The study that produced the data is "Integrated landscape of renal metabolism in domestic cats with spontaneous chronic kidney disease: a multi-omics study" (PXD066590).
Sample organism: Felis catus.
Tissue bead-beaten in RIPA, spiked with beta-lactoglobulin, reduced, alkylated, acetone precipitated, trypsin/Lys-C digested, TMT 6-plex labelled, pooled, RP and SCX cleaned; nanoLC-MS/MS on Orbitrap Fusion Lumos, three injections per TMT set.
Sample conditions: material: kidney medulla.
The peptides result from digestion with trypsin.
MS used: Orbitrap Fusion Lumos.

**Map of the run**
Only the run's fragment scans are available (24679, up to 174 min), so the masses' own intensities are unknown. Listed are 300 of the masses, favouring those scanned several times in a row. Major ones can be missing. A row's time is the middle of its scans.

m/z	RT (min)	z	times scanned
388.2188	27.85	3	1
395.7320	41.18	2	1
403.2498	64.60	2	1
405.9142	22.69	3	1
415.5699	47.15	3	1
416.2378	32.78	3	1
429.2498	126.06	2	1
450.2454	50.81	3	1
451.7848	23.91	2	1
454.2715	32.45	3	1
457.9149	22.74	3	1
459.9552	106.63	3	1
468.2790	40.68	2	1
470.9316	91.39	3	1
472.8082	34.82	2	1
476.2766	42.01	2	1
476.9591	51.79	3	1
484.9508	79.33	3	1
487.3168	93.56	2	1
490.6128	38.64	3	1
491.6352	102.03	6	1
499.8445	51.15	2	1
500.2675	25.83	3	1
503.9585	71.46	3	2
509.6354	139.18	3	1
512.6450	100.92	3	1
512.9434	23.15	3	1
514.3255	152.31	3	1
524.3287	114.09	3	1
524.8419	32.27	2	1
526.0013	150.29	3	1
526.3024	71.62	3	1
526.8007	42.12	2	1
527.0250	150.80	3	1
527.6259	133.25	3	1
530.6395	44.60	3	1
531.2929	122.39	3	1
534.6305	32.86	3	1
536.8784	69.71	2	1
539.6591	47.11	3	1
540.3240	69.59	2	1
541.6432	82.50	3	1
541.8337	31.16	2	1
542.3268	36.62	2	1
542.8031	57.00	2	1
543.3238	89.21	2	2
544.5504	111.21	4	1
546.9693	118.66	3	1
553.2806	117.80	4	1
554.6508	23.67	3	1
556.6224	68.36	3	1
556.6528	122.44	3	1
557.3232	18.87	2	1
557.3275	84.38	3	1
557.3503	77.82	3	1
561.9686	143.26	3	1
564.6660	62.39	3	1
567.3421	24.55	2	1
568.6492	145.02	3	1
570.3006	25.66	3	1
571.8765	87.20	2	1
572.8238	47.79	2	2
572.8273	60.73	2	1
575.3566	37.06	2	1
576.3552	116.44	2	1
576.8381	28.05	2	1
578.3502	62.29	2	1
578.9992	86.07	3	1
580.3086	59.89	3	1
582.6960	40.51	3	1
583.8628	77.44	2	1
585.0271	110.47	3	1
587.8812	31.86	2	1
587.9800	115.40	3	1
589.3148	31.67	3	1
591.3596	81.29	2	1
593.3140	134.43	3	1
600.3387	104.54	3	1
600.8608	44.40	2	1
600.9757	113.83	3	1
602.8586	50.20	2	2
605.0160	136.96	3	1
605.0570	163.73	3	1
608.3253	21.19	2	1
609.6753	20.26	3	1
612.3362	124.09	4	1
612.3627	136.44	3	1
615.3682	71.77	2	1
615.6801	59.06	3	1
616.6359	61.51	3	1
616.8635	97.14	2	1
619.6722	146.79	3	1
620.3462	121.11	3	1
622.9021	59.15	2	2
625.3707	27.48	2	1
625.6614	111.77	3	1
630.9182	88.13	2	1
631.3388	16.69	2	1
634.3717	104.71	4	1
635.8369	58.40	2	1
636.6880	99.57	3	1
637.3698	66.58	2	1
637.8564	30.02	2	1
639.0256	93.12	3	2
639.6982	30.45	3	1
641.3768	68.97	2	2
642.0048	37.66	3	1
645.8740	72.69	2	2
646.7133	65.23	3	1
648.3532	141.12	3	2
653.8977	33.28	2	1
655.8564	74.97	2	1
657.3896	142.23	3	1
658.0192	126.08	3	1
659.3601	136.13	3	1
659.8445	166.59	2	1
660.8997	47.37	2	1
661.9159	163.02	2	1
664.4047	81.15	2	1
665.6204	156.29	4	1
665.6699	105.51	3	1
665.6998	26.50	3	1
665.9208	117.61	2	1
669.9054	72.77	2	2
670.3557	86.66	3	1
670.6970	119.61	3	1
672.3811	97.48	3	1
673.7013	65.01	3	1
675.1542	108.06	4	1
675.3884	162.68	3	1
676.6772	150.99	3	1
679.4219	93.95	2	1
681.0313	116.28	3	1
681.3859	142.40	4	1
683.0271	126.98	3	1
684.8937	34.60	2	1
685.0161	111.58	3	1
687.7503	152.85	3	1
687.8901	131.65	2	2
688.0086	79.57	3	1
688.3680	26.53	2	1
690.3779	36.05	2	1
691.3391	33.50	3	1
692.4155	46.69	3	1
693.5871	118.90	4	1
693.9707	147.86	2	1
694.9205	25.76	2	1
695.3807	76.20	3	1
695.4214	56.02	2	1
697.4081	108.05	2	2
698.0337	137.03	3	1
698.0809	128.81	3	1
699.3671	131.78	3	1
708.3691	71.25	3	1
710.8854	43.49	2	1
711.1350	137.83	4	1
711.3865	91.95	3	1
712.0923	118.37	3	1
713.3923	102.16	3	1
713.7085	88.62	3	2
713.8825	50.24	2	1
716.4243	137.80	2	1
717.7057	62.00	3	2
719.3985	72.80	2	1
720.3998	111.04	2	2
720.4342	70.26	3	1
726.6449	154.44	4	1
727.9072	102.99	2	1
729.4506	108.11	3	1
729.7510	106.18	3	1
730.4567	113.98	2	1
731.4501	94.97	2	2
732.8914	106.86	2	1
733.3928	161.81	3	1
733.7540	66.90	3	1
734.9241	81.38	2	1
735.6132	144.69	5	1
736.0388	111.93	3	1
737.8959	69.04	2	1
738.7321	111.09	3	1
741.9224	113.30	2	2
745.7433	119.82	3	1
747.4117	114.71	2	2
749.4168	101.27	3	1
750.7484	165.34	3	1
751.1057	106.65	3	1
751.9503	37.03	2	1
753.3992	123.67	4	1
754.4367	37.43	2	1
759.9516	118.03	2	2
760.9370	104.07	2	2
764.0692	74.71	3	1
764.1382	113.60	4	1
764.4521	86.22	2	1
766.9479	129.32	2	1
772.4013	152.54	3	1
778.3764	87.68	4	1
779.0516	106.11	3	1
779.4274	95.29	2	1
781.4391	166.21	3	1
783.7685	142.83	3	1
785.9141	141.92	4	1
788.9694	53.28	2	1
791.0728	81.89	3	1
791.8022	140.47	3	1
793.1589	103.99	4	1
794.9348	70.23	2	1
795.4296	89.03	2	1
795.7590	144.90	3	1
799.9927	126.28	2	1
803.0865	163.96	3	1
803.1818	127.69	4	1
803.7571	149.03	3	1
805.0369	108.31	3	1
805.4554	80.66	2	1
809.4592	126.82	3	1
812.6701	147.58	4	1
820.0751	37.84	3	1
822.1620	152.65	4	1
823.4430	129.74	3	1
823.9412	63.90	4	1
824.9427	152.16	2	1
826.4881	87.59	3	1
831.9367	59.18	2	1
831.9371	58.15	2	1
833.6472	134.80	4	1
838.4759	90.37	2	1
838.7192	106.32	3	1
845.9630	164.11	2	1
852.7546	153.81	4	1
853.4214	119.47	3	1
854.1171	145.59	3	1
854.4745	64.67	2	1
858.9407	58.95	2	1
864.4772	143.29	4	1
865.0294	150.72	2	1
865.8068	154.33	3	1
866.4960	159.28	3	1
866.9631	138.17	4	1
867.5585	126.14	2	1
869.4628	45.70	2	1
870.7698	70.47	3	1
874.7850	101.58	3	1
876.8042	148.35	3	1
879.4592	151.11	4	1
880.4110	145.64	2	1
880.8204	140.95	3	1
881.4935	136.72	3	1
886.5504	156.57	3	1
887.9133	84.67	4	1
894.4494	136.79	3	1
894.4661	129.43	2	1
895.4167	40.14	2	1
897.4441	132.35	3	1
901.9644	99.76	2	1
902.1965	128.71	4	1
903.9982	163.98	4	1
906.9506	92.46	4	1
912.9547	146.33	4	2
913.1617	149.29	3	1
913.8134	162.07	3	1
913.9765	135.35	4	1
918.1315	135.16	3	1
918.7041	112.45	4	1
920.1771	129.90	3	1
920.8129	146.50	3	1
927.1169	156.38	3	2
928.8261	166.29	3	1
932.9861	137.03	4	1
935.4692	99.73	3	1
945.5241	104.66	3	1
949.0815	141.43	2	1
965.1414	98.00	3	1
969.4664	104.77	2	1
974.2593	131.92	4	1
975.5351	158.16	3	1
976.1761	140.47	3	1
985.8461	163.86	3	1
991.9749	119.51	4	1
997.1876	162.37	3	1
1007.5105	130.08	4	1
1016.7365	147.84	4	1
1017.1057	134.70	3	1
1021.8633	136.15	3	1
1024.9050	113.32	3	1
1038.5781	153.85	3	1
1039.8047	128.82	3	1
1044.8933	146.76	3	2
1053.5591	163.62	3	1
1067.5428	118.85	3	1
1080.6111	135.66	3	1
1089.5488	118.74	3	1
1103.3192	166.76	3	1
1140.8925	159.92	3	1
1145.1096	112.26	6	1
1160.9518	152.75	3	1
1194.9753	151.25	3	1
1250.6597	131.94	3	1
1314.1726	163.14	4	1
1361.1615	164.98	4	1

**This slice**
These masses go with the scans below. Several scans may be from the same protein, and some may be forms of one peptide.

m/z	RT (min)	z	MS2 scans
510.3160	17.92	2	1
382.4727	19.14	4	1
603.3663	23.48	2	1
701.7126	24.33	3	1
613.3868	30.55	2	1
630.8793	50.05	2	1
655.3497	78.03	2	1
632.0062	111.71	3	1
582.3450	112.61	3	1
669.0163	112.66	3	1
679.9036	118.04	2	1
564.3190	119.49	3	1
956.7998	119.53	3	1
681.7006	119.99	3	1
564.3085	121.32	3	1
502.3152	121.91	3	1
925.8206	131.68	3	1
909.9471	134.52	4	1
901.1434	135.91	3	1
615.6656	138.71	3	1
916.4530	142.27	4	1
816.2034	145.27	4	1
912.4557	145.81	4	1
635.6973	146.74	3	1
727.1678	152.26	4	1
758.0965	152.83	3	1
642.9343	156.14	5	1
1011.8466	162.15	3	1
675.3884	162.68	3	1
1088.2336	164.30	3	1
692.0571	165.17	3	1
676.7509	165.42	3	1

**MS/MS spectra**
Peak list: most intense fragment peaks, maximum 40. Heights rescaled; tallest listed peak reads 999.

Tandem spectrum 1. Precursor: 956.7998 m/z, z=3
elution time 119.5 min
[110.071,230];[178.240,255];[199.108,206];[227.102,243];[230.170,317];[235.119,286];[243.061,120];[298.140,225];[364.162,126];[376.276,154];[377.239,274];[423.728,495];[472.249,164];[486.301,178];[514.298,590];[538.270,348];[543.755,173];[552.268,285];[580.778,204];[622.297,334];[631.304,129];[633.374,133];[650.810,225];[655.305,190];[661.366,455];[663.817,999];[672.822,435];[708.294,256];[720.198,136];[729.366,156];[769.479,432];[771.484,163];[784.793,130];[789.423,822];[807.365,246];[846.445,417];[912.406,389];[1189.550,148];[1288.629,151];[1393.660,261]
Proposed peptide: (+229.16)-FHFQGPC(+57.02)GTTLPEALAPHETENVS
Assignment confidence: 0.90
Fragment assignments:
110.07: imm. H
199.11: PE-CO internal
227.10: PE internal
230.17: whole tag
235.12: PH internal
298.14: PEA internal
364.16: PHE internal
377.24: b(1)
423.73: b(5)(2+)
472.25: b(6)(2+)
486.30: a(2)
514.30: b(2)
543.76: b(7)-NH3(2+)
552.27: b(7)(2+)
580.78: b(8)(2+)
622.30: b(9)-H2O(2+)
631.30: b(9)(2+)
633.37: a(3)
661.37: b(3)
672.82: b(10)-H2O(2+)
708.29: PHETEN internal
729.37: b(11)-H2O(2+)
789.42: b(4)
846.45: b(5)
912.41: y(8)
1393.66: y(13)

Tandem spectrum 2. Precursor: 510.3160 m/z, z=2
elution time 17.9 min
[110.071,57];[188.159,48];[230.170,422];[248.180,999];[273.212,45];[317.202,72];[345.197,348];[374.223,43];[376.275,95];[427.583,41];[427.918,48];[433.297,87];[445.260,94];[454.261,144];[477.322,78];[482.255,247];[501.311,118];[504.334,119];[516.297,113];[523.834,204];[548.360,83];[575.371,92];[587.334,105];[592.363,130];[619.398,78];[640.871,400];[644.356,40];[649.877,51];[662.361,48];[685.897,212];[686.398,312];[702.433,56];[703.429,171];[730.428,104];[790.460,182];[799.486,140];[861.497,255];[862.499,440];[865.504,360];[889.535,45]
Proposed peptide: (+229.16)-SGAAAGK(+229.16)
Assignment confidence: 0.99
Fragment assignments:
230.17: whole tag
317.20: b(1)
374.22: b(2)
376.28: y(1)
433.30: y(2)
445.26: b(3)
501.31: p-H2O(2+)
504.33: y(3)
516.30: b(4)
575.37: y(4)
587.33: b(5)
644.36: b(6)
686.40: y(6)-NH3
703.43: y(6)

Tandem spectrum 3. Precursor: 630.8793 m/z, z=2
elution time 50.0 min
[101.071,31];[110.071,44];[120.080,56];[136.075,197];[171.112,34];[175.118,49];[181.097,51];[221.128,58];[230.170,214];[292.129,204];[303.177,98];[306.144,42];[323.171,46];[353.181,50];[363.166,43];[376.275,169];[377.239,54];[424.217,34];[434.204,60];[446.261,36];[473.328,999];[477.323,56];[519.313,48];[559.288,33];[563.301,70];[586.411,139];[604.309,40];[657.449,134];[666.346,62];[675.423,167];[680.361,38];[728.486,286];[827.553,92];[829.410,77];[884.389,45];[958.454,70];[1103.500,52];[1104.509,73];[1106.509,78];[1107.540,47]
Proposed peptide: AAYQVAALPK(+229.16)
Assignment confidence: 0.99
Fragment assignments:
101.07: imm. Q
136.08: imm. Y
171.11: VA internal
230.17: whole tag
292.13: YQ internal
306.14: b(3)
363.17: AYQ internal
376.28: y(1)
434.20: b(4)
473.33: y(2)
586.41: y(3)
604.31: b(6)
657.45: y(4)
728.49: y(5)
827.55: y(6)

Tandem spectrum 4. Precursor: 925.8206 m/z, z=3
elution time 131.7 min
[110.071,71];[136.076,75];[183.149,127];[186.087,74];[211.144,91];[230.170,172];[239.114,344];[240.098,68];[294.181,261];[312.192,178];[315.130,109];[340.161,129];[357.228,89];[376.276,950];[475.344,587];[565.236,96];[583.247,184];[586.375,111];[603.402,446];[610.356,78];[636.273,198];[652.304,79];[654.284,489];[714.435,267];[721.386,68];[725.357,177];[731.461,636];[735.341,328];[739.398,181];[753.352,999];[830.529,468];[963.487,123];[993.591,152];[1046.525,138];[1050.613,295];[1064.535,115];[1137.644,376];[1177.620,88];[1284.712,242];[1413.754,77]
Proposed peptide: THTQDAVPLTLGQEFSGYVQQVK(+229.16)
Assignment confidence: 0.99
Fragment assignments:
110.07: imm. H
136.08: imm. Y
183.15: PL-CO internal
186.09: GQ internal
211.14: PL internal
230.17: whole tag
239.11: b(2)
294.18: PLT-H2O internal
312.19: PLT internal
315.13: QDA internal
340.16: b(3)
376.28: y(1)
475.34: y(2)
565.24: b(5)-H2O
583.25: b(5)
586.38: y(3)-NH3
603.40: y(3)
610.36: PLTLGQ internal
636.27: b(6)-H2O
654.28: b(6)
714.44: y(4)-NH3
725.36: a(7)
731.46: y(4)
735.34: b(7)-H2O
753.35: b(7)
830.53: y(5)
963.49: b(9)
993.59: y(6)
1046.53: b(10)-H2O
1050.61: y(7)
1064.54: b(10)
1137.64: y(8)
1177.62: b(11)
1284.71: y(9)
1413.75: y(10)

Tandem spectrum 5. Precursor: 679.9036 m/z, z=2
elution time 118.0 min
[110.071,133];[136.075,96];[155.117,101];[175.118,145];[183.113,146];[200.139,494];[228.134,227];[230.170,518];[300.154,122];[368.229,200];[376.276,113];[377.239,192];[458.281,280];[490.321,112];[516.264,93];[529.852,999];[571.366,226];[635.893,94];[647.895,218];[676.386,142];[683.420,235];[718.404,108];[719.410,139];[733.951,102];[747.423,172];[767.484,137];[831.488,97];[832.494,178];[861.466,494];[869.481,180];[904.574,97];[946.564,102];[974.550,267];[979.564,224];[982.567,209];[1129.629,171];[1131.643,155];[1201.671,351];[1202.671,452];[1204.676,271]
Proposed peptide: (+229.16)-FLGEANIPLR
Assignment confidence: 0.99
Fragment assignments:
175.12: y(1)
230.17: whole tag
300.15: LGE internal
368.23: y(3)-NH3
377.24: b(1)
490.32: b(2)
676.39: b(4)
683.42: y(6)
747.42: b(5)
861.47: b(6)
869.48: y(8)
974.55: b(7)
982.57: y(9)

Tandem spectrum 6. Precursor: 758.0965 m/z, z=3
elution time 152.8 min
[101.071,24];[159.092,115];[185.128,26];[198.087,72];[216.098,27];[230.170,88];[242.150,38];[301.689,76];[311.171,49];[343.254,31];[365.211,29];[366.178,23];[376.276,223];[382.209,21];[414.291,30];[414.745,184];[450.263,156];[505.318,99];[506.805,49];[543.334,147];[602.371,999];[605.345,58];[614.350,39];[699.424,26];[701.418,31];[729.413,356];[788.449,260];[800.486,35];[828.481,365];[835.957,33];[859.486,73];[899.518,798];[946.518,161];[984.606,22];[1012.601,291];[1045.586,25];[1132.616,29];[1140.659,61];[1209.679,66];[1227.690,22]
Proposed peptide: (+229.16)-LAEWVAIQSVSAWPEK(+229.16)
Assignment confidence: 0.99
Fragment assignments:
101.07: imm. Q
159.09: imm. W
185.13: AI internal
198.09: QS-H2O internal
216.10: QS internal
230.17: whole tag
242.15: IQ internal
301.69: y(3)(2+)
343.25: b(1)
376.28: y(1)
414.29: b(2)
505.32: y(2)
543.33: b(3)
602.37: y(3)
701.42: a(4)
729.41: b(4)
788.45: y(4)
800.49: a(5)
828.48: b(5)
859.49: y(5)
899.52: b(6)
946.52: y(6)
984.61: a(7)
1012.60: b(7)
1045.59: y(7)
1132.62: y(8)
1140.66: b(8)
1209.68: b(9)-H2O
1227.69: b(9)

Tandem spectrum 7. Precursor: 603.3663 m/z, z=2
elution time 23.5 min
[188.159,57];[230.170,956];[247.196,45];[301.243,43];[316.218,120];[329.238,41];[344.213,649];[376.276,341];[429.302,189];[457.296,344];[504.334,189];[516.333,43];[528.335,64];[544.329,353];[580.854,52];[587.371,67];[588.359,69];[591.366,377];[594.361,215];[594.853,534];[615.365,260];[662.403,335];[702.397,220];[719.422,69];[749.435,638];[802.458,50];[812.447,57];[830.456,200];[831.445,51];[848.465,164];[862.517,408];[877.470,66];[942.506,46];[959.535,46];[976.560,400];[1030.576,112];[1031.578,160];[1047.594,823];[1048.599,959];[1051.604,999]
Proposed peptide: (+229.16)-NLSASQK(+229.16)
Assignment confidence: 0.99
Fragment assignments:
230.17: whole tag
316.22: a(1)
344.21: b(1)
376.28: y(1)
429.30: a(2)
457.30: b(2)
504.33: y(2)
516.33: a(3)
544.33: b(3)
587.37: a(4)
591.37: y(3)
594.36: p-H2O(2+)
594.85: p-NH3(2+)
615.37: b(4)
662.40: y(4)
702.40: b(5)
749.44: y(5)
802.46: a(6)
812.45: b(6)-H2O
830.46: b(6)
862.52: y(6)

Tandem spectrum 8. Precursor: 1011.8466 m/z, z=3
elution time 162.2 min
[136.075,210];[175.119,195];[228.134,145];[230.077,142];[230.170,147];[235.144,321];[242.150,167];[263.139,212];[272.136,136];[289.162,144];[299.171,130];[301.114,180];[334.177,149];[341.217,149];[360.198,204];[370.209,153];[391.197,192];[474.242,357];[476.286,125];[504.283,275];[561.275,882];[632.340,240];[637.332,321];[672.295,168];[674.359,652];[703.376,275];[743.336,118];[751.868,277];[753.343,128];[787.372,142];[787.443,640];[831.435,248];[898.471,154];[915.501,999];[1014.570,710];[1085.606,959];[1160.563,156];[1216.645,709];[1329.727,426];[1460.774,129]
Proposed peptide: YVAGIQAQGGTNINDAMLMAVQLLSNANR
Assignment confidence: 0.99
Fragment assignments:
136.08: imm. Y
175.12: y(1)
228.13: NI internal
230.08: ND internal
235.14: a(2)
242.15: IQ internal
263.14: b(2)
272.14: y(2)-NH3
289.16: y(2)
299.17: GIQ internal
301.11: NDA internal
334.18: b(3)
341.22: VQL internal
360.20: y(3)
370.21: AGIQ internal
391.20: b(4)
474.24: y(4)
476.29: a(5)
504.28: b(5)
561.28: y(5)
632.34: b(6)
674.36: y(6)
703.38: b(7)
787.44: y(7)
831.44: b(8)
898.47: y(8)-NH3
915.50: y(8)
1014.57: y(9)
1085.61: y(10)
1160.56: b(12)
1216.65: y(11)
1329.73: y(12)
1460.77: y(13)

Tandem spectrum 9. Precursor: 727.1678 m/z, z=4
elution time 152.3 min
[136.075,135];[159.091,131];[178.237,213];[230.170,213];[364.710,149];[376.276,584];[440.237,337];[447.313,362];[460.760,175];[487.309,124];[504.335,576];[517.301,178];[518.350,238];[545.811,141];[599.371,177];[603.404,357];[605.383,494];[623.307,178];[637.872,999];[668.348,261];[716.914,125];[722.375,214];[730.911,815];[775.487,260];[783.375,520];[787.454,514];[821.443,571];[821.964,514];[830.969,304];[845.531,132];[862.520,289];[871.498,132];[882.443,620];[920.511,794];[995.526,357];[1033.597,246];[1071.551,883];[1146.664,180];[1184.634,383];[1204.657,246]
Proposed peptide: (+229.16)-K(+229.16)EAASLSEWLSVTEAELVQK(+229.16)
Assignment confidence: 0.90
Fragment assignments:
159.09: imm. W
230.17: whole tag
376.28: y(1)
487.31: y(2)-NH3
504.34: y(2)
603.40: y(3)
637.87: b(8)(2+)
730.91: b(9)(2+)
787.45: b(10)(2+)
821.96: b(11)-H2O(2+)
830.97: b(11)(2+)
845.53: y(5)
871.50: b(12)-H2O(2+)
1146.66: y(8)
Likely co-fragmented peptide: (+229.16)-LQQELDDLLVDLDHQR, 3+, precursor 727.06. Ions: y(3) 440.24, b(3) 599.37, y(5) 668.35, y(6) 783.38, y(7) 882.44, y(8) 995.53, b(7) 1071.55, b(8) 1184.63

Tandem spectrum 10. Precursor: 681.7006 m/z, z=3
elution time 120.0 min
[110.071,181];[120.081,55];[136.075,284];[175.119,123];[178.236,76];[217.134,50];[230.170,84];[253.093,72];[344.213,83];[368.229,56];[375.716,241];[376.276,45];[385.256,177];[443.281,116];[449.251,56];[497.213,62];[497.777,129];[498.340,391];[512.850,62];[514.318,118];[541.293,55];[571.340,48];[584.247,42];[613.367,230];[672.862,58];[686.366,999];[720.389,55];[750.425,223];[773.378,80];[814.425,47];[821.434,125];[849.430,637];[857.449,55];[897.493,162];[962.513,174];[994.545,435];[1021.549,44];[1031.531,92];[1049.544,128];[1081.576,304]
Proposed peptide: (+229.16)-NVAGDYISPFHDIPLR
Assignment confidence: 0.99
Fragment assignments:
110.07: imm. H
120.08: imm. F
136.08: imm. Y
175.12: y(1)
230.17: whole tag
253.09: HD internal
344.21: b(1)
368.23: y(3)-NH3
375.72: y(6)(2+)
385.26: y(3)
443.28: b(2)
449.25: y(7)(2+)
497.21: PFHD internal
497.78: y(8)(2+)
498.34: y(4)
514.32: b(3)
541.29: y(9)(2+)
571.34: b(4)
613.37: y(5)
686.37: b(5)
750.43: y(6)
773.38: b(12)(2+)
821.43: a(6)
849.43: b(6)
897.49: y(7)
962.51: b(7)
994.55: y(8)
1021.55: a(8)
1031.53: b(8)-H2O
1049.54: b(8)
1081.58: y(9)

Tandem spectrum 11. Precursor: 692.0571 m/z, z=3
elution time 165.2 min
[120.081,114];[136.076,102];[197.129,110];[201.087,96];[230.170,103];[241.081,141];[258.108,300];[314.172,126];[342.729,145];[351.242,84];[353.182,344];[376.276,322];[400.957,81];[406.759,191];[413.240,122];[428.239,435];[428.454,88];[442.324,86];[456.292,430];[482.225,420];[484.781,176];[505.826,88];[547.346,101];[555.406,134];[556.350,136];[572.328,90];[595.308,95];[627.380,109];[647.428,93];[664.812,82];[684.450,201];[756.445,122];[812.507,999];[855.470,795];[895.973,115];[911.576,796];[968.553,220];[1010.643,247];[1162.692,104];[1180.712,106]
Proposed peptide: (+229.16)-LVLEQVVTSIASVADTAE
Assignment confidence: 0.90
Fragment assignments:
201.09: y(2)-H2O
230.17: whole tag
442.32: b(2)
555.41: b(3)
684.45: b(4)
812.51: b(5)
911.58: b(6)
1010.64: b(7)
1180.71: b(9)-H2O

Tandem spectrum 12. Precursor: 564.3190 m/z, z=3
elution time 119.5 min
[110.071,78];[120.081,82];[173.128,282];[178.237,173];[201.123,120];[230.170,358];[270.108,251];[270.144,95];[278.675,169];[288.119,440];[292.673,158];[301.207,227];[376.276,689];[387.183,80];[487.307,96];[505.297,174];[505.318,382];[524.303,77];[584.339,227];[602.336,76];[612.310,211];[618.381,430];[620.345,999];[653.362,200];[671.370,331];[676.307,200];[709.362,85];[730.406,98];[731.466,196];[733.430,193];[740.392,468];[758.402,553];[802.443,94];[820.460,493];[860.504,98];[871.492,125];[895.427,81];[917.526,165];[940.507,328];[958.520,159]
Proposed peptide: (+229.16)-APWSSLSIDEK(+229.16)
Assignment confidence: 0.99
Fragment assignments:
173.13: SL-CO internal
201.12: SL internal
230.17: whole tag
301.21: b(1)
376.28: y(1)
487.31: y(2)-H2O
505.32: y(2)
584.34: b(3)
602.34: y(3)-H2O
620.35: y(3)
653.36: b(4)-H2O
671.37: b(4)
730.41: a(5)
733.43: y(4)
740.39: b(5)-H2O
758.40: b(5)
802.44: y(5)-H2O
820.46: y(5)
871.49: b(6)
940.51: b(7)-H2O
958.52: b(7)

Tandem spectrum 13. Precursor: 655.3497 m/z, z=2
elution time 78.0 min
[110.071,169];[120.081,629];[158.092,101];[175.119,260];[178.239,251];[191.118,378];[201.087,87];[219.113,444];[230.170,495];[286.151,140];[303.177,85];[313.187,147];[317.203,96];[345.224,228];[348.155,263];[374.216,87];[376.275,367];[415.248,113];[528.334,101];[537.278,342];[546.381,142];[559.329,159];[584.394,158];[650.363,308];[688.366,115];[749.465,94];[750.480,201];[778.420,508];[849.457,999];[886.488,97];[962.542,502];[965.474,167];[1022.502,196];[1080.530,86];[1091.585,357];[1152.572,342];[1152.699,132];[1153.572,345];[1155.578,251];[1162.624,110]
Proposed peptide: unassigned

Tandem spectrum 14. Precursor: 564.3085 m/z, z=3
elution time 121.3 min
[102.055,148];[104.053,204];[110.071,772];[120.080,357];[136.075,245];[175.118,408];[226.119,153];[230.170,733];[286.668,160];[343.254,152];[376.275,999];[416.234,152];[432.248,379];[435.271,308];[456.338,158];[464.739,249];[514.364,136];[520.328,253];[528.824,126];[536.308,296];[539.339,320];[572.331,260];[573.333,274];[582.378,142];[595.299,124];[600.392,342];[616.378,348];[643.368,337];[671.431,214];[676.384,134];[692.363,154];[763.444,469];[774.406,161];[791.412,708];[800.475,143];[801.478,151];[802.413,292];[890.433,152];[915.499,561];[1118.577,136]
Proposed peptide: (+229.16)-DAFIDHFNITIR
Assignment confidence: 0.99
Fragment assignments:
110.07: imm. H
120.08: imm. F
175.12: y(1)
230.17: whole tag
416.23: b(2)
464.74: b(6)(2+)
595.30: b(8)(2+)
616.38: y(5)
676.38: b(4)
763.44: y(6)
791.41: b(5)

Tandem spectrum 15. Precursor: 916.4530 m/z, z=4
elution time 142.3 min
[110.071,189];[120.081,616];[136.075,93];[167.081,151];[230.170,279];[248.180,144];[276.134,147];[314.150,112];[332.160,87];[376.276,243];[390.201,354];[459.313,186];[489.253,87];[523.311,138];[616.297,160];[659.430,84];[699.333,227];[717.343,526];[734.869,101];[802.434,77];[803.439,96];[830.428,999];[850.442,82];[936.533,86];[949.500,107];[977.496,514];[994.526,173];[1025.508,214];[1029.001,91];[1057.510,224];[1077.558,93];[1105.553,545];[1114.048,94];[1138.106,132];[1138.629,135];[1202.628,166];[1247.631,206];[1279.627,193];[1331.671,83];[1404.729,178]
Proposed peptide: (+229.16)-C(+57.02)PETLFQPSFIGMESAGIHETTYNSIM(+15.99)K(+229.16)
Assignment confidence: 0.99
Fragment assignments:
110.07: imm. H
120.08: imm. F
136.08: imm. Y
230.17: whole tag
276.13: FQ internal
314.15: PSF-H2O internal
332.16: PSF internal
376.28: y(1)
390.20: b(1)
459.31: y(2)-CH4SO
523.31: y(2)
616.30: b(3)
659.43: y(4)-CH4SO
699.33: b(4)-H2O
717.34: b(4)
734.87: y(10)(2+)
802.43: a(5)
830.43: b(5)
936.53: y(6)-CH4SO
949.50: a(6)
977.50: b(6)
1025.51: y(17)-CH4SO(2+)
1029.00: y(16)(2+)
1057.51: y(17)(2+)
1077.56: a(7)
1105.55: b(7)
1114.05: y(18)(2+)
1138.63: y(8)-CH4SO
1247.63: y(21)-CH4SO(2+)
1279.63: y(21)(2+)
1331.67: y(9)
1404.73: y(10)-CH4SO

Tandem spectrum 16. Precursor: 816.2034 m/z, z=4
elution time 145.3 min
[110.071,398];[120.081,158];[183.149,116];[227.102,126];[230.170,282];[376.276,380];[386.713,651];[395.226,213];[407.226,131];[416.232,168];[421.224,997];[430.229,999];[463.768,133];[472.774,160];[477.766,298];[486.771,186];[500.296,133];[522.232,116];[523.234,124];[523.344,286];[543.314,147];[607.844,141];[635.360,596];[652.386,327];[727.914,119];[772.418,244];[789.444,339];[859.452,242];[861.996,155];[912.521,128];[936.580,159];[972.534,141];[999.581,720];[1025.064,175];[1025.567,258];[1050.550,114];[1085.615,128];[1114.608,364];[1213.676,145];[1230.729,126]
Proposed peptide: (+229.16)-YIEHSILQPETGPLNLIDPIHEFK(+229.16)
Assignment confidence: 0.99
Fragment assignments:
110.07: imm. H
120.08: imm. F
227.10: PE internal
230.17: whole tag
376.28: y(1)
386.71: b(4)(2+)
395.23: y(4)(2+)
421.22: b(5)-H2O(2+)
430.23: b(5)(2+)
477.77: b(6)-H2O(2+)
486.77: b(6)(2+)
500.30: y(6)(2+)
523.34: y(2)
543.31: b(7)(2+)
635.36: b(3)
652.39: y(3)
727.91: y(10)(2+)
772.42: b(4)
789.44: y(4)
859.45: b(5)
972.53: b(6)
999.58: y(6)
1025.06: y(16)(2+)
1025.57: y(16)(2+) isotope
1085.62: b(7)
1114.61: y(7)
1213.68: b(8)

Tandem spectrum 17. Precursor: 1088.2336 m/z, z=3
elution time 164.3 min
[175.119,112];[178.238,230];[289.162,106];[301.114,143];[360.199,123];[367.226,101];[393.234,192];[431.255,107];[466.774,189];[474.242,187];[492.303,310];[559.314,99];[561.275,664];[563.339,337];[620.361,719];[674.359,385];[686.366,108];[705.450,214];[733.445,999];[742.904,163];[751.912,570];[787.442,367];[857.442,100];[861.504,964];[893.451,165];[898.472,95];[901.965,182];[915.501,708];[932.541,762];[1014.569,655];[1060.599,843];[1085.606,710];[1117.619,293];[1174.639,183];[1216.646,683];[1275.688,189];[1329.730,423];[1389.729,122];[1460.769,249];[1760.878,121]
Against scan 8, this peptide measures about 229.16 Da heavier. Recurring here: that scan's y(6), y(7), y(8), y(9), y(10), y(11), y(12) and y(13). Moved by the same mass: that scan's b(2) to 492.30, b(3) to 563.34, b(4) to 620.36, b(5) to 733.45, b(6) to 861.50.
Proposed peptide: (+229.16)-YVAGIQAQGGTNINDAMLMAVQLLSNANR
Assignment confidence: 0.99
Fragment assignments:
175.12: y(1)
289.16: y(2)
301.11: NDA internal
360.20: y(3)
393.23: b(1)
474.24: y(4)
492.30: b(2)
561.28: y(5)
563.34: b(3)
620.36: b(4)
674.36: y(6)
705.45: a(5)
733.45: b(5)
787.44: y(7)
861.50: b(6)
898.47: y(8)-NH3
915.50: y(8)
932.54: b(7)
1014.57: y(9)
1060.60: b(8)
1085.61: y(10)
1117.62: b(9)
1174.64: b(10)
1216.65: y(11)
1275.69: b(11)
1329.73: y(12)
1389.73: b(12)
1460.77: y(13)
1760.88: y(16)

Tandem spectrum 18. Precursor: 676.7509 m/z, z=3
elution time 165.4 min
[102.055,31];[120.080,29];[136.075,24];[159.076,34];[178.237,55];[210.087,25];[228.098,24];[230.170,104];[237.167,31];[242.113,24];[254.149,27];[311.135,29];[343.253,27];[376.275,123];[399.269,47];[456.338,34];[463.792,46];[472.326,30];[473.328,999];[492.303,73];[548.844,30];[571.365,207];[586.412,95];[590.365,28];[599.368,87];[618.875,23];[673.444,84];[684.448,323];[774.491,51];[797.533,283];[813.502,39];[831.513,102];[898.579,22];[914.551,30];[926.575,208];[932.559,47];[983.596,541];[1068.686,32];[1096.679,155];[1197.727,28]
Proposed peptide: (+229.16)-LLDLLEGLTGTSLPK(+229.16)
Assignment confidence: 0.99
Fragment assignments:
102.06: imm. E
159.08: TG internal
230.17: whole tag
237.17: y(2)(2+)
343.25: b(1)
376.28: y(1)
456.34: b(2)
473.33: y(2)
571.37: b(3)
586.41: y(3)
673.44: y(4)
684.45: b(4)
774.49: y(5)
797.53: b(5)
813.50: y(6)-H2O
831.51: y(6)
898.58: a(6)
914.55: y(7)-H2O
926.58: b(6)
932.56: y(7)
983.60: b(7)
1068.69: a(8)
1096.68: b(8)
1197.73: b(9)

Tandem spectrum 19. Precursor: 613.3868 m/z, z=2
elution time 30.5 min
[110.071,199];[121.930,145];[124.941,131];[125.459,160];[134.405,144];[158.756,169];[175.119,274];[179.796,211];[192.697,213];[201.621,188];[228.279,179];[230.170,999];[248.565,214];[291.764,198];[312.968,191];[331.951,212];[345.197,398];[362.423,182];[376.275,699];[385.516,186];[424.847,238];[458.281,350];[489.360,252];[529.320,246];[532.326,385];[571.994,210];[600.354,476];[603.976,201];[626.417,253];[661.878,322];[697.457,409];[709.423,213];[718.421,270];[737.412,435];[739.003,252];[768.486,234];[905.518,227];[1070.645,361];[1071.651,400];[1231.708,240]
Proposed peptide: (+229.16)-DIAAHIK(+229.16)
Assignment confidence: 0.99
Fragment assignments:
110.07: imm. H
230.17: whole tag
345.20: b(1)
376.28: y(1)
458.28: b(2)
489.36: y(2)
529.32: b(3)
600.35: b(4)
626.42: y(3)
697.46: y(4)
709.42: a(5)
737.41: b(5)
768.49: y(5)

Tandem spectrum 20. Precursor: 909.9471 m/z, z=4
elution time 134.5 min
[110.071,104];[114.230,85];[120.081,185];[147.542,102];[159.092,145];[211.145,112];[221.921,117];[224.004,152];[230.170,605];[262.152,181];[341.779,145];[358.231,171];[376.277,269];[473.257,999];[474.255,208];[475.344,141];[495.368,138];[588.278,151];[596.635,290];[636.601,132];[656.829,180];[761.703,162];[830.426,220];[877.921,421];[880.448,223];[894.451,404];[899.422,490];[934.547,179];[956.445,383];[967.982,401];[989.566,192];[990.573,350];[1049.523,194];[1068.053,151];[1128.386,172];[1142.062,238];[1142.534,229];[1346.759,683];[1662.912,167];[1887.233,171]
Proposed peptide: (+229.16)-DTDRFSSHVGGTLGQFYQGVLWGPPAAADDSR
Assignment confidence: 0.90
Fragment assignments:
110.07: imm. H
120.08: imm. F
159.09: imm. W
230.17: whole tag
262.15: y(2)
588.28: b(8)(2+)
596.64: b(15)(3+)
761.70: b(19)(3+)
830.43: b(14)(2+)
894.45: b(15)(2+)
899.42: y(9)
956.45: y(10)
967.98: b(16)(2+)
1049.52: b(17)(2+)
1142.06: b(19)(2+)
1142.53: y(11)

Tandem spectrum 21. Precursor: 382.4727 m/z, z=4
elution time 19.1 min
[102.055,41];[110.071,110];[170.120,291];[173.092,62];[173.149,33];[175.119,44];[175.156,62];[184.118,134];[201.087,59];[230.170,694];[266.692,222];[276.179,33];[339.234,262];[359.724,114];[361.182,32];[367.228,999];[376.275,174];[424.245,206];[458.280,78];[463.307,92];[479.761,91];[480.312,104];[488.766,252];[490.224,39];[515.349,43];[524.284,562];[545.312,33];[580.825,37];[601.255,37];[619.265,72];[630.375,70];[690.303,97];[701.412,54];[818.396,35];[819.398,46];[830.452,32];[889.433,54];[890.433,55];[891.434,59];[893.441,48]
Proposed peptide: (+229.16)-HIAEEADRK(+229.16)
Assignment confidence: 0.99
Fragment assignments:
102.06: imm. E
110.07: imm. H
173.09: AE-CO internal
184.12: b(1)(2+)
201.09: AE internal
230.17: whole tag
266.69: y(2)(2+)
276.18: b(3)(2+)
339.23: a(1)
359.72: y(4)(2+)
367.23: b(1)
376.28: y(1)
424.25: y(5)(2+)
479.76: y(6)-H2O(2+)
480.31: b(2)
488.77: y(6)(2+)
515.35: y(2)-NH3
524.28: y(7)(2+)
580.83: y(8)(2+)
630.38: y(3)-NH3
701.41: y(4)-NH3
830.45: y(5)-NH3

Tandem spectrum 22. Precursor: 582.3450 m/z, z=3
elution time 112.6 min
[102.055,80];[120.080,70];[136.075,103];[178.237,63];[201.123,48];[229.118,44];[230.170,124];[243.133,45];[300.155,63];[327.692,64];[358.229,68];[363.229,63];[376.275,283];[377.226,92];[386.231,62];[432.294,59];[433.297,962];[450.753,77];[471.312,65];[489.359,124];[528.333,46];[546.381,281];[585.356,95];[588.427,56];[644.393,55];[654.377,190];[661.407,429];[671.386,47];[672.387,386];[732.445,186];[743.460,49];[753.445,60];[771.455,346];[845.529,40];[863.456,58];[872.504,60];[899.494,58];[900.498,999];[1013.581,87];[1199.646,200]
Proposed peptide: (+229.16)-QLGGSVELADIGK(+229.16)
Assignment confidence: 0.99
Fragment assignments:
102.06: imm. E
201.12: VE-CO internal
229.12: VE internal
230.17: whole tag
243.13: EL internal
300.16: LAD internal
358.23: b(1)
376.28: y(1)
433.30: y(2)
471.31: b(2)
528.33: b(3)
546.38: y(3)
585.36: b(4)
644.39: a(5)
654.38: b(5)-H2O
661.41: y(4)
672.39: b(5)
732.45: y(5)
743.46: a(6)
753.45: b(6)-H2O
771.46: b(6)
845.53: y(6)
872.50: a(7)
900.50: b(7)
1013.58: b(8)
1199.65: b(10)

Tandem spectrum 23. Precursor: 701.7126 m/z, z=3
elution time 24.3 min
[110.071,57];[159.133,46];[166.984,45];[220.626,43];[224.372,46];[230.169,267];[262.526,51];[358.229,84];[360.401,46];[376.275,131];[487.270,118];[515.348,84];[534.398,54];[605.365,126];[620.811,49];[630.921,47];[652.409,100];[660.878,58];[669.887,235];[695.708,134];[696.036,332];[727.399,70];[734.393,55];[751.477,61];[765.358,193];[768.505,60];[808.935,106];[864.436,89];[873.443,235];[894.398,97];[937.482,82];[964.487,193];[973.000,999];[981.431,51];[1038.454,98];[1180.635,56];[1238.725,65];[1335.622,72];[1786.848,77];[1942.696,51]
Proposed peptide: (+229.16)-QEYDESGPSIVHRK(+229.16)
Assignment confidence: 0.99
Fragment assignments:
110.07: imm. H
230.17: whole tag
358.23: b(1)
376.28: y(1)
487.27: b(2)
515.35: y(2)-NH3
605.37: y(9)(2+)
652.41: y(3)-NH3
660.88: y(10)-H2O(2+)
669.89: y(10)(2+)
695.71: p-H2O(3+)
696.04: p-NH3(3+)
727.40: y(11)(2+)
751.48: y(4)-NH3
765.36: b(4)
768.51: y(4)
808.94: y(12)(2+)
864.44: b(13)(2+)
873.44: y(13)(2+)
894.40: b(5)
981.43: b(6)
1038.45: b(7)
1335.62: b(10)

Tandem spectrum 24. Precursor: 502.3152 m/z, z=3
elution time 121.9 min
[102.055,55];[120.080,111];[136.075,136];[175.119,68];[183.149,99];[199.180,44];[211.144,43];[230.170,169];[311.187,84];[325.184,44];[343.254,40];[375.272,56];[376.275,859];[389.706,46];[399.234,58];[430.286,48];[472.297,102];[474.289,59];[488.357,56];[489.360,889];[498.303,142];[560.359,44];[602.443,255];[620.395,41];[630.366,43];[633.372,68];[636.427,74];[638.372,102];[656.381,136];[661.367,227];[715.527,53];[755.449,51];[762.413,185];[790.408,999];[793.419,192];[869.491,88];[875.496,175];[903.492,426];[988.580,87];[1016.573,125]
Proposed peptide: RLEVYELLLK(+229.16)
Assignment confidence: 0.99
Fragment assignments:
102.06: imm. E
136.08: imm. Y
230.17: whole tag
376.28: y(1)
399.23: b(3)
489.36: y(2)
498.30: b(4)
602.44: y(3)
633.37: a(5)
661.37: b(5)
715.53: y(4)
762.41: a(6)
790.41: b(6)
875.50: a(7)
903.49: b(7)
988.58: a(8)
1016.57: b(8)

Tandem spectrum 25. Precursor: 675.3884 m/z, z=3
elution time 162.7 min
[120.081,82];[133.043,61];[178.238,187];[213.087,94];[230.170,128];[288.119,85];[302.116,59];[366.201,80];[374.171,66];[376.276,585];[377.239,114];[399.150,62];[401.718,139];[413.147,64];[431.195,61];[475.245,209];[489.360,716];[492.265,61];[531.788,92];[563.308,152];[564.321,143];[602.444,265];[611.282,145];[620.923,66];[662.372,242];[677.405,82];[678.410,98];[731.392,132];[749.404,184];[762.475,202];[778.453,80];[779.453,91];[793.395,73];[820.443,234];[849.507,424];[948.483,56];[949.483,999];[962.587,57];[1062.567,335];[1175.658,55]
Proposed peptide: (+229.16)-FDAVSAELLSC(+57.02)ILK(+229.16)
Assignment confidence: 0.99
Fragment assignments:
120.08: imm. F
133.04: imm. C(cam)
230.17: whole tag
288.12: SAE internal
376.28: y(1)
377.24: b(1)
489.36: y(2)
492.27: b(2)
563.31: b(3)
602.44: y(3)
662.37: b(4)
731.39: b(5)-H2O
749.40: b(5)
762.48: y(4)
820.44: b(6)
849.51: y(5)
949.48: b(7)
962.59: y(6)
1062.57: b(8)
1175.66: b(9)

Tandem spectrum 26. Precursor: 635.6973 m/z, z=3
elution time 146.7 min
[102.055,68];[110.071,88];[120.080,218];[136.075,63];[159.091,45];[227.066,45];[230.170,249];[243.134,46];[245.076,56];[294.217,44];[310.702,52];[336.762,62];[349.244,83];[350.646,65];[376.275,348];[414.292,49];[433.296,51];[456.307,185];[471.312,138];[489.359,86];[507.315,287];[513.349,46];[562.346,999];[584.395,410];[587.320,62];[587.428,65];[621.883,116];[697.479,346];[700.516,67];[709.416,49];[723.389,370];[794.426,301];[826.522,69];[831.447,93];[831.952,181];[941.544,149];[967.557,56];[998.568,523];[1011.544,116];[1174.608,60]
Proposed peptide: (+229.16)-ALGLLEN(+0.98)GLASEMK(+229.16)
Assignment confidence: 0.90
Fragment assignments:
102.06: imm. E
227.07: EN(+0.98)-H2O internal
230.17: whole tag
243.13: LE internal
245.08: EN(+0.98) internal
376.28: y(1)
414.29: b(2)
471.31: b(3)
507.32: y(2)
584.40: b(4)
697.48: b(5)
723.39: y(4)
794.43: y(5)
826.52: b(6)
941.54: b(7)
998.57: b(8)

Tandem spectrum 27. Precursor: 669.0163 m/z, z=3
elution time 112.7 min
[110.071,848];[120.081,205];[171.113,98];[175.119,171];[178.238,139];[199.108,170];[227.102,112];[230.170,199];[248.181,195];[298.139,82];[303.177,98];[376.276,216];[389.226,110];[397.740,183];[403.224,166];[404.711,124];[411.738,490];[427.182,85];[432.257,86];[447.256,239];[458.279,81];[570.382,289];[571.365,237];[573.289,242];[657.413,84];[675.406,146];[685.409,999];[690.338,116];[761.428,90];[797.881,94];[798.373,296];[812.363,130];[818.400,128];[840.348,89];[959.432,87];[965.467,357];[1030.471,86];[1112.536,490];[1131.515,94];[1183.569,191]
Proposed peptide: (+229.16)-DLLNHAFFQEETGVR
Assignment confidence: 0.99
Fragment assignments:
110.07: imm. H
120.08: imm. F
175.12: y(1)
230.17: whole tag
403.22: b(5)-NH3(2+)
411.74: b(5)(2+)
432.26: y(4)
447.26: b(6)(2+)
458.28: b(2)
571.37: b(3)
657.41: a(4)
685.41: b(4)
690.34: y(6)
818.40: y(7)
965.47: y(8)
1112.54: y(9)
1183.57: y(10)

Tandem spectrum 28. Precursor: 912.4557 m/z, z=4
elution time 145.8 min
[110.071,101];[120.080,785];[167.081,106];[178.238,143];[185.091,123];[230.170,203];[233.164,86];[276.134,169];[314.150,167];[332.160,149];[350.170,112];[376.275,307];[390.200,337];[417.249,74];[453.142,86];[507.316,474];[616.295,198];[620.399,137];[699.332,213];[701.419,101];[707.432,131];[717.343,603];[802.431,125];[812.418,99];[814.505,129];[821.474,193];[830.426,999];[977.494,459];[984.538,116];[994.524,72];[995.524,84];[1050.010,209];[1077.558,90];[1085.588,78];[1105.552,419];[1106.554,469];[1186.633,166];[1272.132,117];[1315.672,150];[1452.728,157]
Relative to scan 15, the neutral mass is about 15.99 Da lighter. The peaks in common include scan 15's b(1), b(3), b(4), b(5), b(6), b(7) and y(1). Shifted by that mass: that scan's y(2) to 507.32, y(9) to 1315.67.
Proposed peptide: (+229.16)-C(+57.02)PETLFQPSFIGMESAGIHETTYNSIMK(+229.16)
Assignment confidence: 0.99
Fragment assignments:
110.07: imm. H
120.08: imm. F
167.08: PS-H2O internal
185.09: PS internal
230.17: whole tag
276.13: FQ internal
314.15: PSF-H2O internal
332.16: PSF internal
376.28: y(1)
390.20: b(1)
507.32: y(2)
616.30: b(3)
620.40: y(3)
699.33: b(4)-H2O
707.43: y(4)
717.34: b(4)
802.43: a(5)
812.42: b(5)-H2O
821.47: y(5)
830.43: b(5)
977.49: b(6)
984.54: y(6)
1077.56: a(7)
1085.59: y(7)
1105.55: b(7)
1106.55: b(7) isotope
1186.63: y(8)
1315.67: y(9)
1452.73: y(10)

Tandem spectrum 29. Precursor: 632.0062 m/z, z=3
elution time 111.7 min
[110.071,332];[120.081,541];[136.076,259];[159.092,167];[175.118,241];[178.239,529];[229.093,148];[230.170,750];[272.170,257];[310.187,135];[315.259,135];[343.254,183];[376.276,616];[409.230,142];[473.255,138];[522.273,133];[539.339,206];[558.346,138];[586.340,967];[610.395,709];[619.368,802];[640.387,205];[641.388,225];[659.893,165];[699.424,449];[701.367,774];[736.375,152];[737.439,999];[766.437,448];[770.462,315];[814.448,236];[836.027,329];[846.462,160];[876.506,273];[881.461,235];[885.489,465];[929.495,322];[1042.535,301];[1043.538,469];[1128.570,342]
Proposed peptide: (+229.16)-LNELADQDFPLHPR
Assignment confidence: 0.99
Fragment assignments:
110.07: imm. H
120.08: imm. F
175.12: y(1)
230.17: whole tag
272.17: y(2)
310.19: y(5)(2+)
315.26: a(1)
343.25: b(1)
409.23: y(3)
558.35: a(3)
586.34: b(3)
619.37: y(5)
699.42: b(4)
766.44: y(6)
770.46: b(5)
881.46: y(7)
885.49: b(6)
1128.57: b(8)

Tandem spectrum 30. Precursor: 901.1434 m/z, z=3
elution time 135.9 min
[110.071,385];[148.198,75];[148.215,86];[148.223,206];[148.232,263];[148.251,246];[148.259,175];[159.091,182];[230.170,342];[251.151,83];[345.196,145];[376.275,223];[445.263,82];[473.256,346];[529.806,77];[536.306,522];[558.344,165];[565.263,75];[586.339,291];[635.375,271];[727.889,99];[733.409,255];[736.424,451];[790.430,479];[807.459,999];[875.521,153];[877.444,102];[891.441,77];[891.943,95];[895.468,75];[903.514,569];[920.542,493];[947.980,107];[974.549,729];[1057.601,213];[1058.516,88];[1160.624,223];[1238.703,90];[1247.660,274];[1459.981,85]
Proposed peptide: (+229.16)-DQIFGLAWSPDGQHLATVC(+57.02)K(+229.16)
Assignment confidence: 0.99
Fragment assignments:
110.07: imm. H
159.09: imm. W
230.17: whole tag
251.15: HL internal
345.20: b(1)
376.28: y(1)
445.26: a(2)
473.26: b(2)
536.31: y(2)
558.34: a(3)
586.34: b(3)
635.38: y(3)
727.89: y(11)(2+)
733.41: b(4)
736.42: y(4)
790.43: b(5)
807.46: y(5)
875.52: a(6)
891.44: b(14)(2+)
891.94: b(14)(2+) isotope
895.47: p-NH3(3+)
903.51: b(6)
920.54: y(6)
947.98: b(15)(2+)
974.55: b(7)
1057.60: y(7)
1160.62: b(8)
1247.66: b(9)

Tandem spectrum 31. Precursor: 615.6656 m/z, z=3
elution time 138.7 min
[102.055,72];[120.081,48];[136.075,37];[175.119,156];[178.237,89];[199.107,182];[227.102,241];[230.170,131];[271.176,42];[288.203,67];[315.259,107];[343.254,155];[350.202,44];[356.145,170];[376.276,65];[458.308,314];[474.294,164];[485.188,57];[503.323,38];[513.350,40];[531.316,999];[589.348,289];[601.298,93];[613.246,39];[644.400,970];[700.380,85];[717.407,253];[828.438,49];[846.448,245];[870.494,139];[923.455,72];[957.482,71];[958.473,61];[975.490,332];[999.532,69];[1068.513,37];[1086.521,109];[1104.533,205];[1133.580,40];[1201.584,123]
Proposed peptide: (+229.16)-IMGIPEEEQMGLLR
Assignment confidence: 0.99
Fragment assignments:
102.06: imm. E
175.12: y(1)
199.11: PE-CO internal
227.10: PE internal
230.17: whole tag
271.18: y(2)-NH3
288.20: y(2)
315.26: a(1)
343.25: b(1)
356.15: PEE internal
458.31: y(4)
474.29: b(2)
485.19: PEEE internal
503.32: a(3)
531.32: b(3)
589.35: y(5)
601.30: y(10)(2+)
613.25: PEEEQ internal
644.40: b(4)
700.38: y(6)-NH3
717.41: y(6)
828.44: y(7)-H2O
846.45: y(7)
870.49: b(6)
957.48: y(8)-H2O
958.47: y(8)-NH3
975.49: y(8)
999.53: b(7)
1086.52: y(9)-H2O
1104.53: y(9)
1201.58: y(10)

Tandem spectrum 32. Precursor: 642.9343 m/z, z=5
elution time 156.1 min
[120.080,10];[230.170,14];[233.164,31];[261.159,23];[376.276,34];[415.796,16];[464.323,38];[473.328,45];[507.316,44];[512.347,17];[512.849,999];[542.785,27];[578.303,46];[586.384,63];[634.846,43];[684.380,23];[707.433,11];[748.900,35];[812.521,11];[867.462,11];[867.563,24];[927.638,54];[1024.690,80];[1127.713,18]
Proposed peptide: (+229.16)-FEALAAHDALVELSGAMNTTAC(+57.02)SLMK(+229.16) at M+1
Assignment confidence: 0.90
Fragment assignments:
120.08: imm. F
230.17: whole tag
376.28: y(1)
507.32: y(2)
542.79: b(8)(2+)
578.30: b(9)(2+)
634.85: b(10)(2+)
684.38: b(11)(2+)
707.43: y(4)
748.90: b(12)(2+)
867.46: y(5)

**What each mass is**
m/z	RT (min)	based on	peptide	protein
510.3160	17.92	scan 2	(+229.16)-SGAAAGK(+229.16)	H1-3
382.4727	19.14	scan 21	(+229.16)-HIAEEADRK(+229.16)	TPM4
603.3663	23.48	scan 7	(+229.16)-NLSASQK(+229.16)	COX4I1
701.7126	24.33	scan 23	(+229.16)-QEYDESGPSIVHRK(+229.16)	ACTB
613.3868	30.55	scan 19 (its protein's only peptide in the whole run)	(+229.16)-DIAAHIK(+229.16)	DYNLL1 (rests on one peptide)
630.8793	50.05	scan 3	AAYQVAALPK(+229.16)	2-iminobutanoate/2-iminopropanoate deaminase (A0ABI7YKF6)
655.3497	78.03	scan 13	unlabelled	-
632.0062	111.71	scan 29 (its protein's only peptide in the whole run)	(+229.16)-LNELADQDFPLHPR	TRIM2 (rests on one peptide)
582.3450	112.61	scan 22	(+229.16)-QLGGSVELADIGK(+229.16)	CNDP2
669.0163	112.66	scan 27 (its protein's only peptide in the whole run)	(+229.16)-DLLNHAFFQEETGVR	WNK1 (rests on one peptide)
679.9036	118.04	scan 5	(+229.16)-FLGEANIPLR	DYSF
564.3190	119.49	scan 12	(+229.16)-APWSSLSIDEK(+229.16)	COX4I1
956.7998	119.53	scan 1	(+229.16)-FHFQGPC(+57.02)GTTLPEALAPHETENVS	SIRT5
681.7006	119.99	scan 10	(+229.16)-NVAGDYISPFHDIPLR	PPA2
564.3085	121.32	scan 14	(+229.16)-DAFIDHFNITIR	SAMD9L
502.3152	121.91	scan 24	RLEVYELLLK(+229.16)	ITIH4
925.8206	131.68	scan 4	THTQDAVPLTLGQEFSGYVQQVK(+229.16)	Fumarate hydratase, mitochondrial (A0ABI7WHS5)
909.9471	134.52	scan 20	(+229.16)-DTDRFSSHVGGTLGQFYQGVLWGPPAAADDSR	ITIH4
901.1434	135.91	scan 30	(+229.16)-DQIFGLAWSPDGQHLATVC(+57.02)K(+229.16)	Coronin (A0ABI7WHQ9)
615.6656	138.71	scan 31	(+229.16)-IMGIPEEEQMGLLR	MYH9
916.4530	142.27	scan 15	(+229.16)-C(+57.02)PETLFQPSFIGMESAGIHETTYNSIM(+15.99)K(+229.16)	a variant or close relative of ACTB
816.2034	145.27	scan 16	(+229.16)-YIEHSILQPETGPLNLIDPIHEFK(+229.16)	SAMD9L
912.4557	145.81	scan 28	(+229.16)-C(+57.02)PETLFQPSFIGMESAGIHETTYNSIMK(+229.16)	a variant or close relative of ACTB
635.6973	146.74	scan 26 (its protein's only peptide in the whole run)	(+229.16)-ALGLLEN(+0.98)GLASEMK(+229.16)	BSND (rests on one peptide)
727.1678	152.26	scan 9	(+229.16)-K(+229.16)EAASLSEWLSVTEAELVQK(+229.16)	UTRN
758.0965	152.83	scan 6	(+229.16)-LAEWVAIQSVSAWPEK(+229.16)	CNDP2
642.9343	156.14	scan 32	(+229.16)-FEALAAHDALVELSGAMNTTAC(+57.02)SLMK(+229.16) at M+1	Fumarate hydratase, mitochondrial (A0ABI7WHS5)
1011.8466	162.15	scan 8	YVAGIQAQGGTNINDAMLMAVQLLSNANR	ITIH4
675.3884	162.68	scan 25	(+229.16)-FDAVSAELLSC(+57.02)ILK(+229.16)	UTRN
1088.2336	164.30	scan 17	(+229.16)-YVAGIQAQGGTNINDAMLMAVQLLSNANR	ITIH4
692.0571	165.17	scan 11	(+229.16)-LVLEQVVTSIASVADTAE	IPO5
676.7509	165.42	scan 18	(+229.16)-LLDLLEGLTGTSLPK(+229.16)	UTRN

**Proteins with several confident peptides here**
- Scans 4 and 32: 2 peptides of Fumarate hydratase, mitochondrial (FH, A0ABI7WHS5). These scans cover residues 256-278 and 334-359 of its 532 residues.
- Scans 6 and 22: 2 peptides of Cytosolic non-specific dipeptidase (CNDP2, A0ABI7X4T6). These scans cover residues 22-37 and 54-66 of its 475 residues.
- Scans 7 and 12: 2 peptides of Cytochrome c oxidase subunit 4 (COX4I1, A0ABI7WGZ5). These scans cover residues 63-69 and 77-87 of its 178 residues.
- Scans 8, 17, 20 and 24: 3 peptides of Inter-alpha-trypsin inhibitor heavy chain 4 (ITIH4, A0ABI7XZM6). These scans cover residues 208-217, 394-422 and 921-952 of its 988 residues.
- Scans 9, 18 and 25: 3 peptides of Utrophin (UTRN, A0ABI7X2K6). These scans cover residues 69-83, 695-708 and 1554-1573 of its 3436 residues.
- Scans 14 and 16: 2 peptides of SAM domain-containing protein (SAMD9L, A0ABI7WMZ1). These scans cover residues 177-200 and 258-269 of its 1590 residues.
- Scans 15, 23 and 28: 2 peptides of Actin, cytoplasmic 1 (ACTB, A0ABI7WIJ4) or of its close relatives.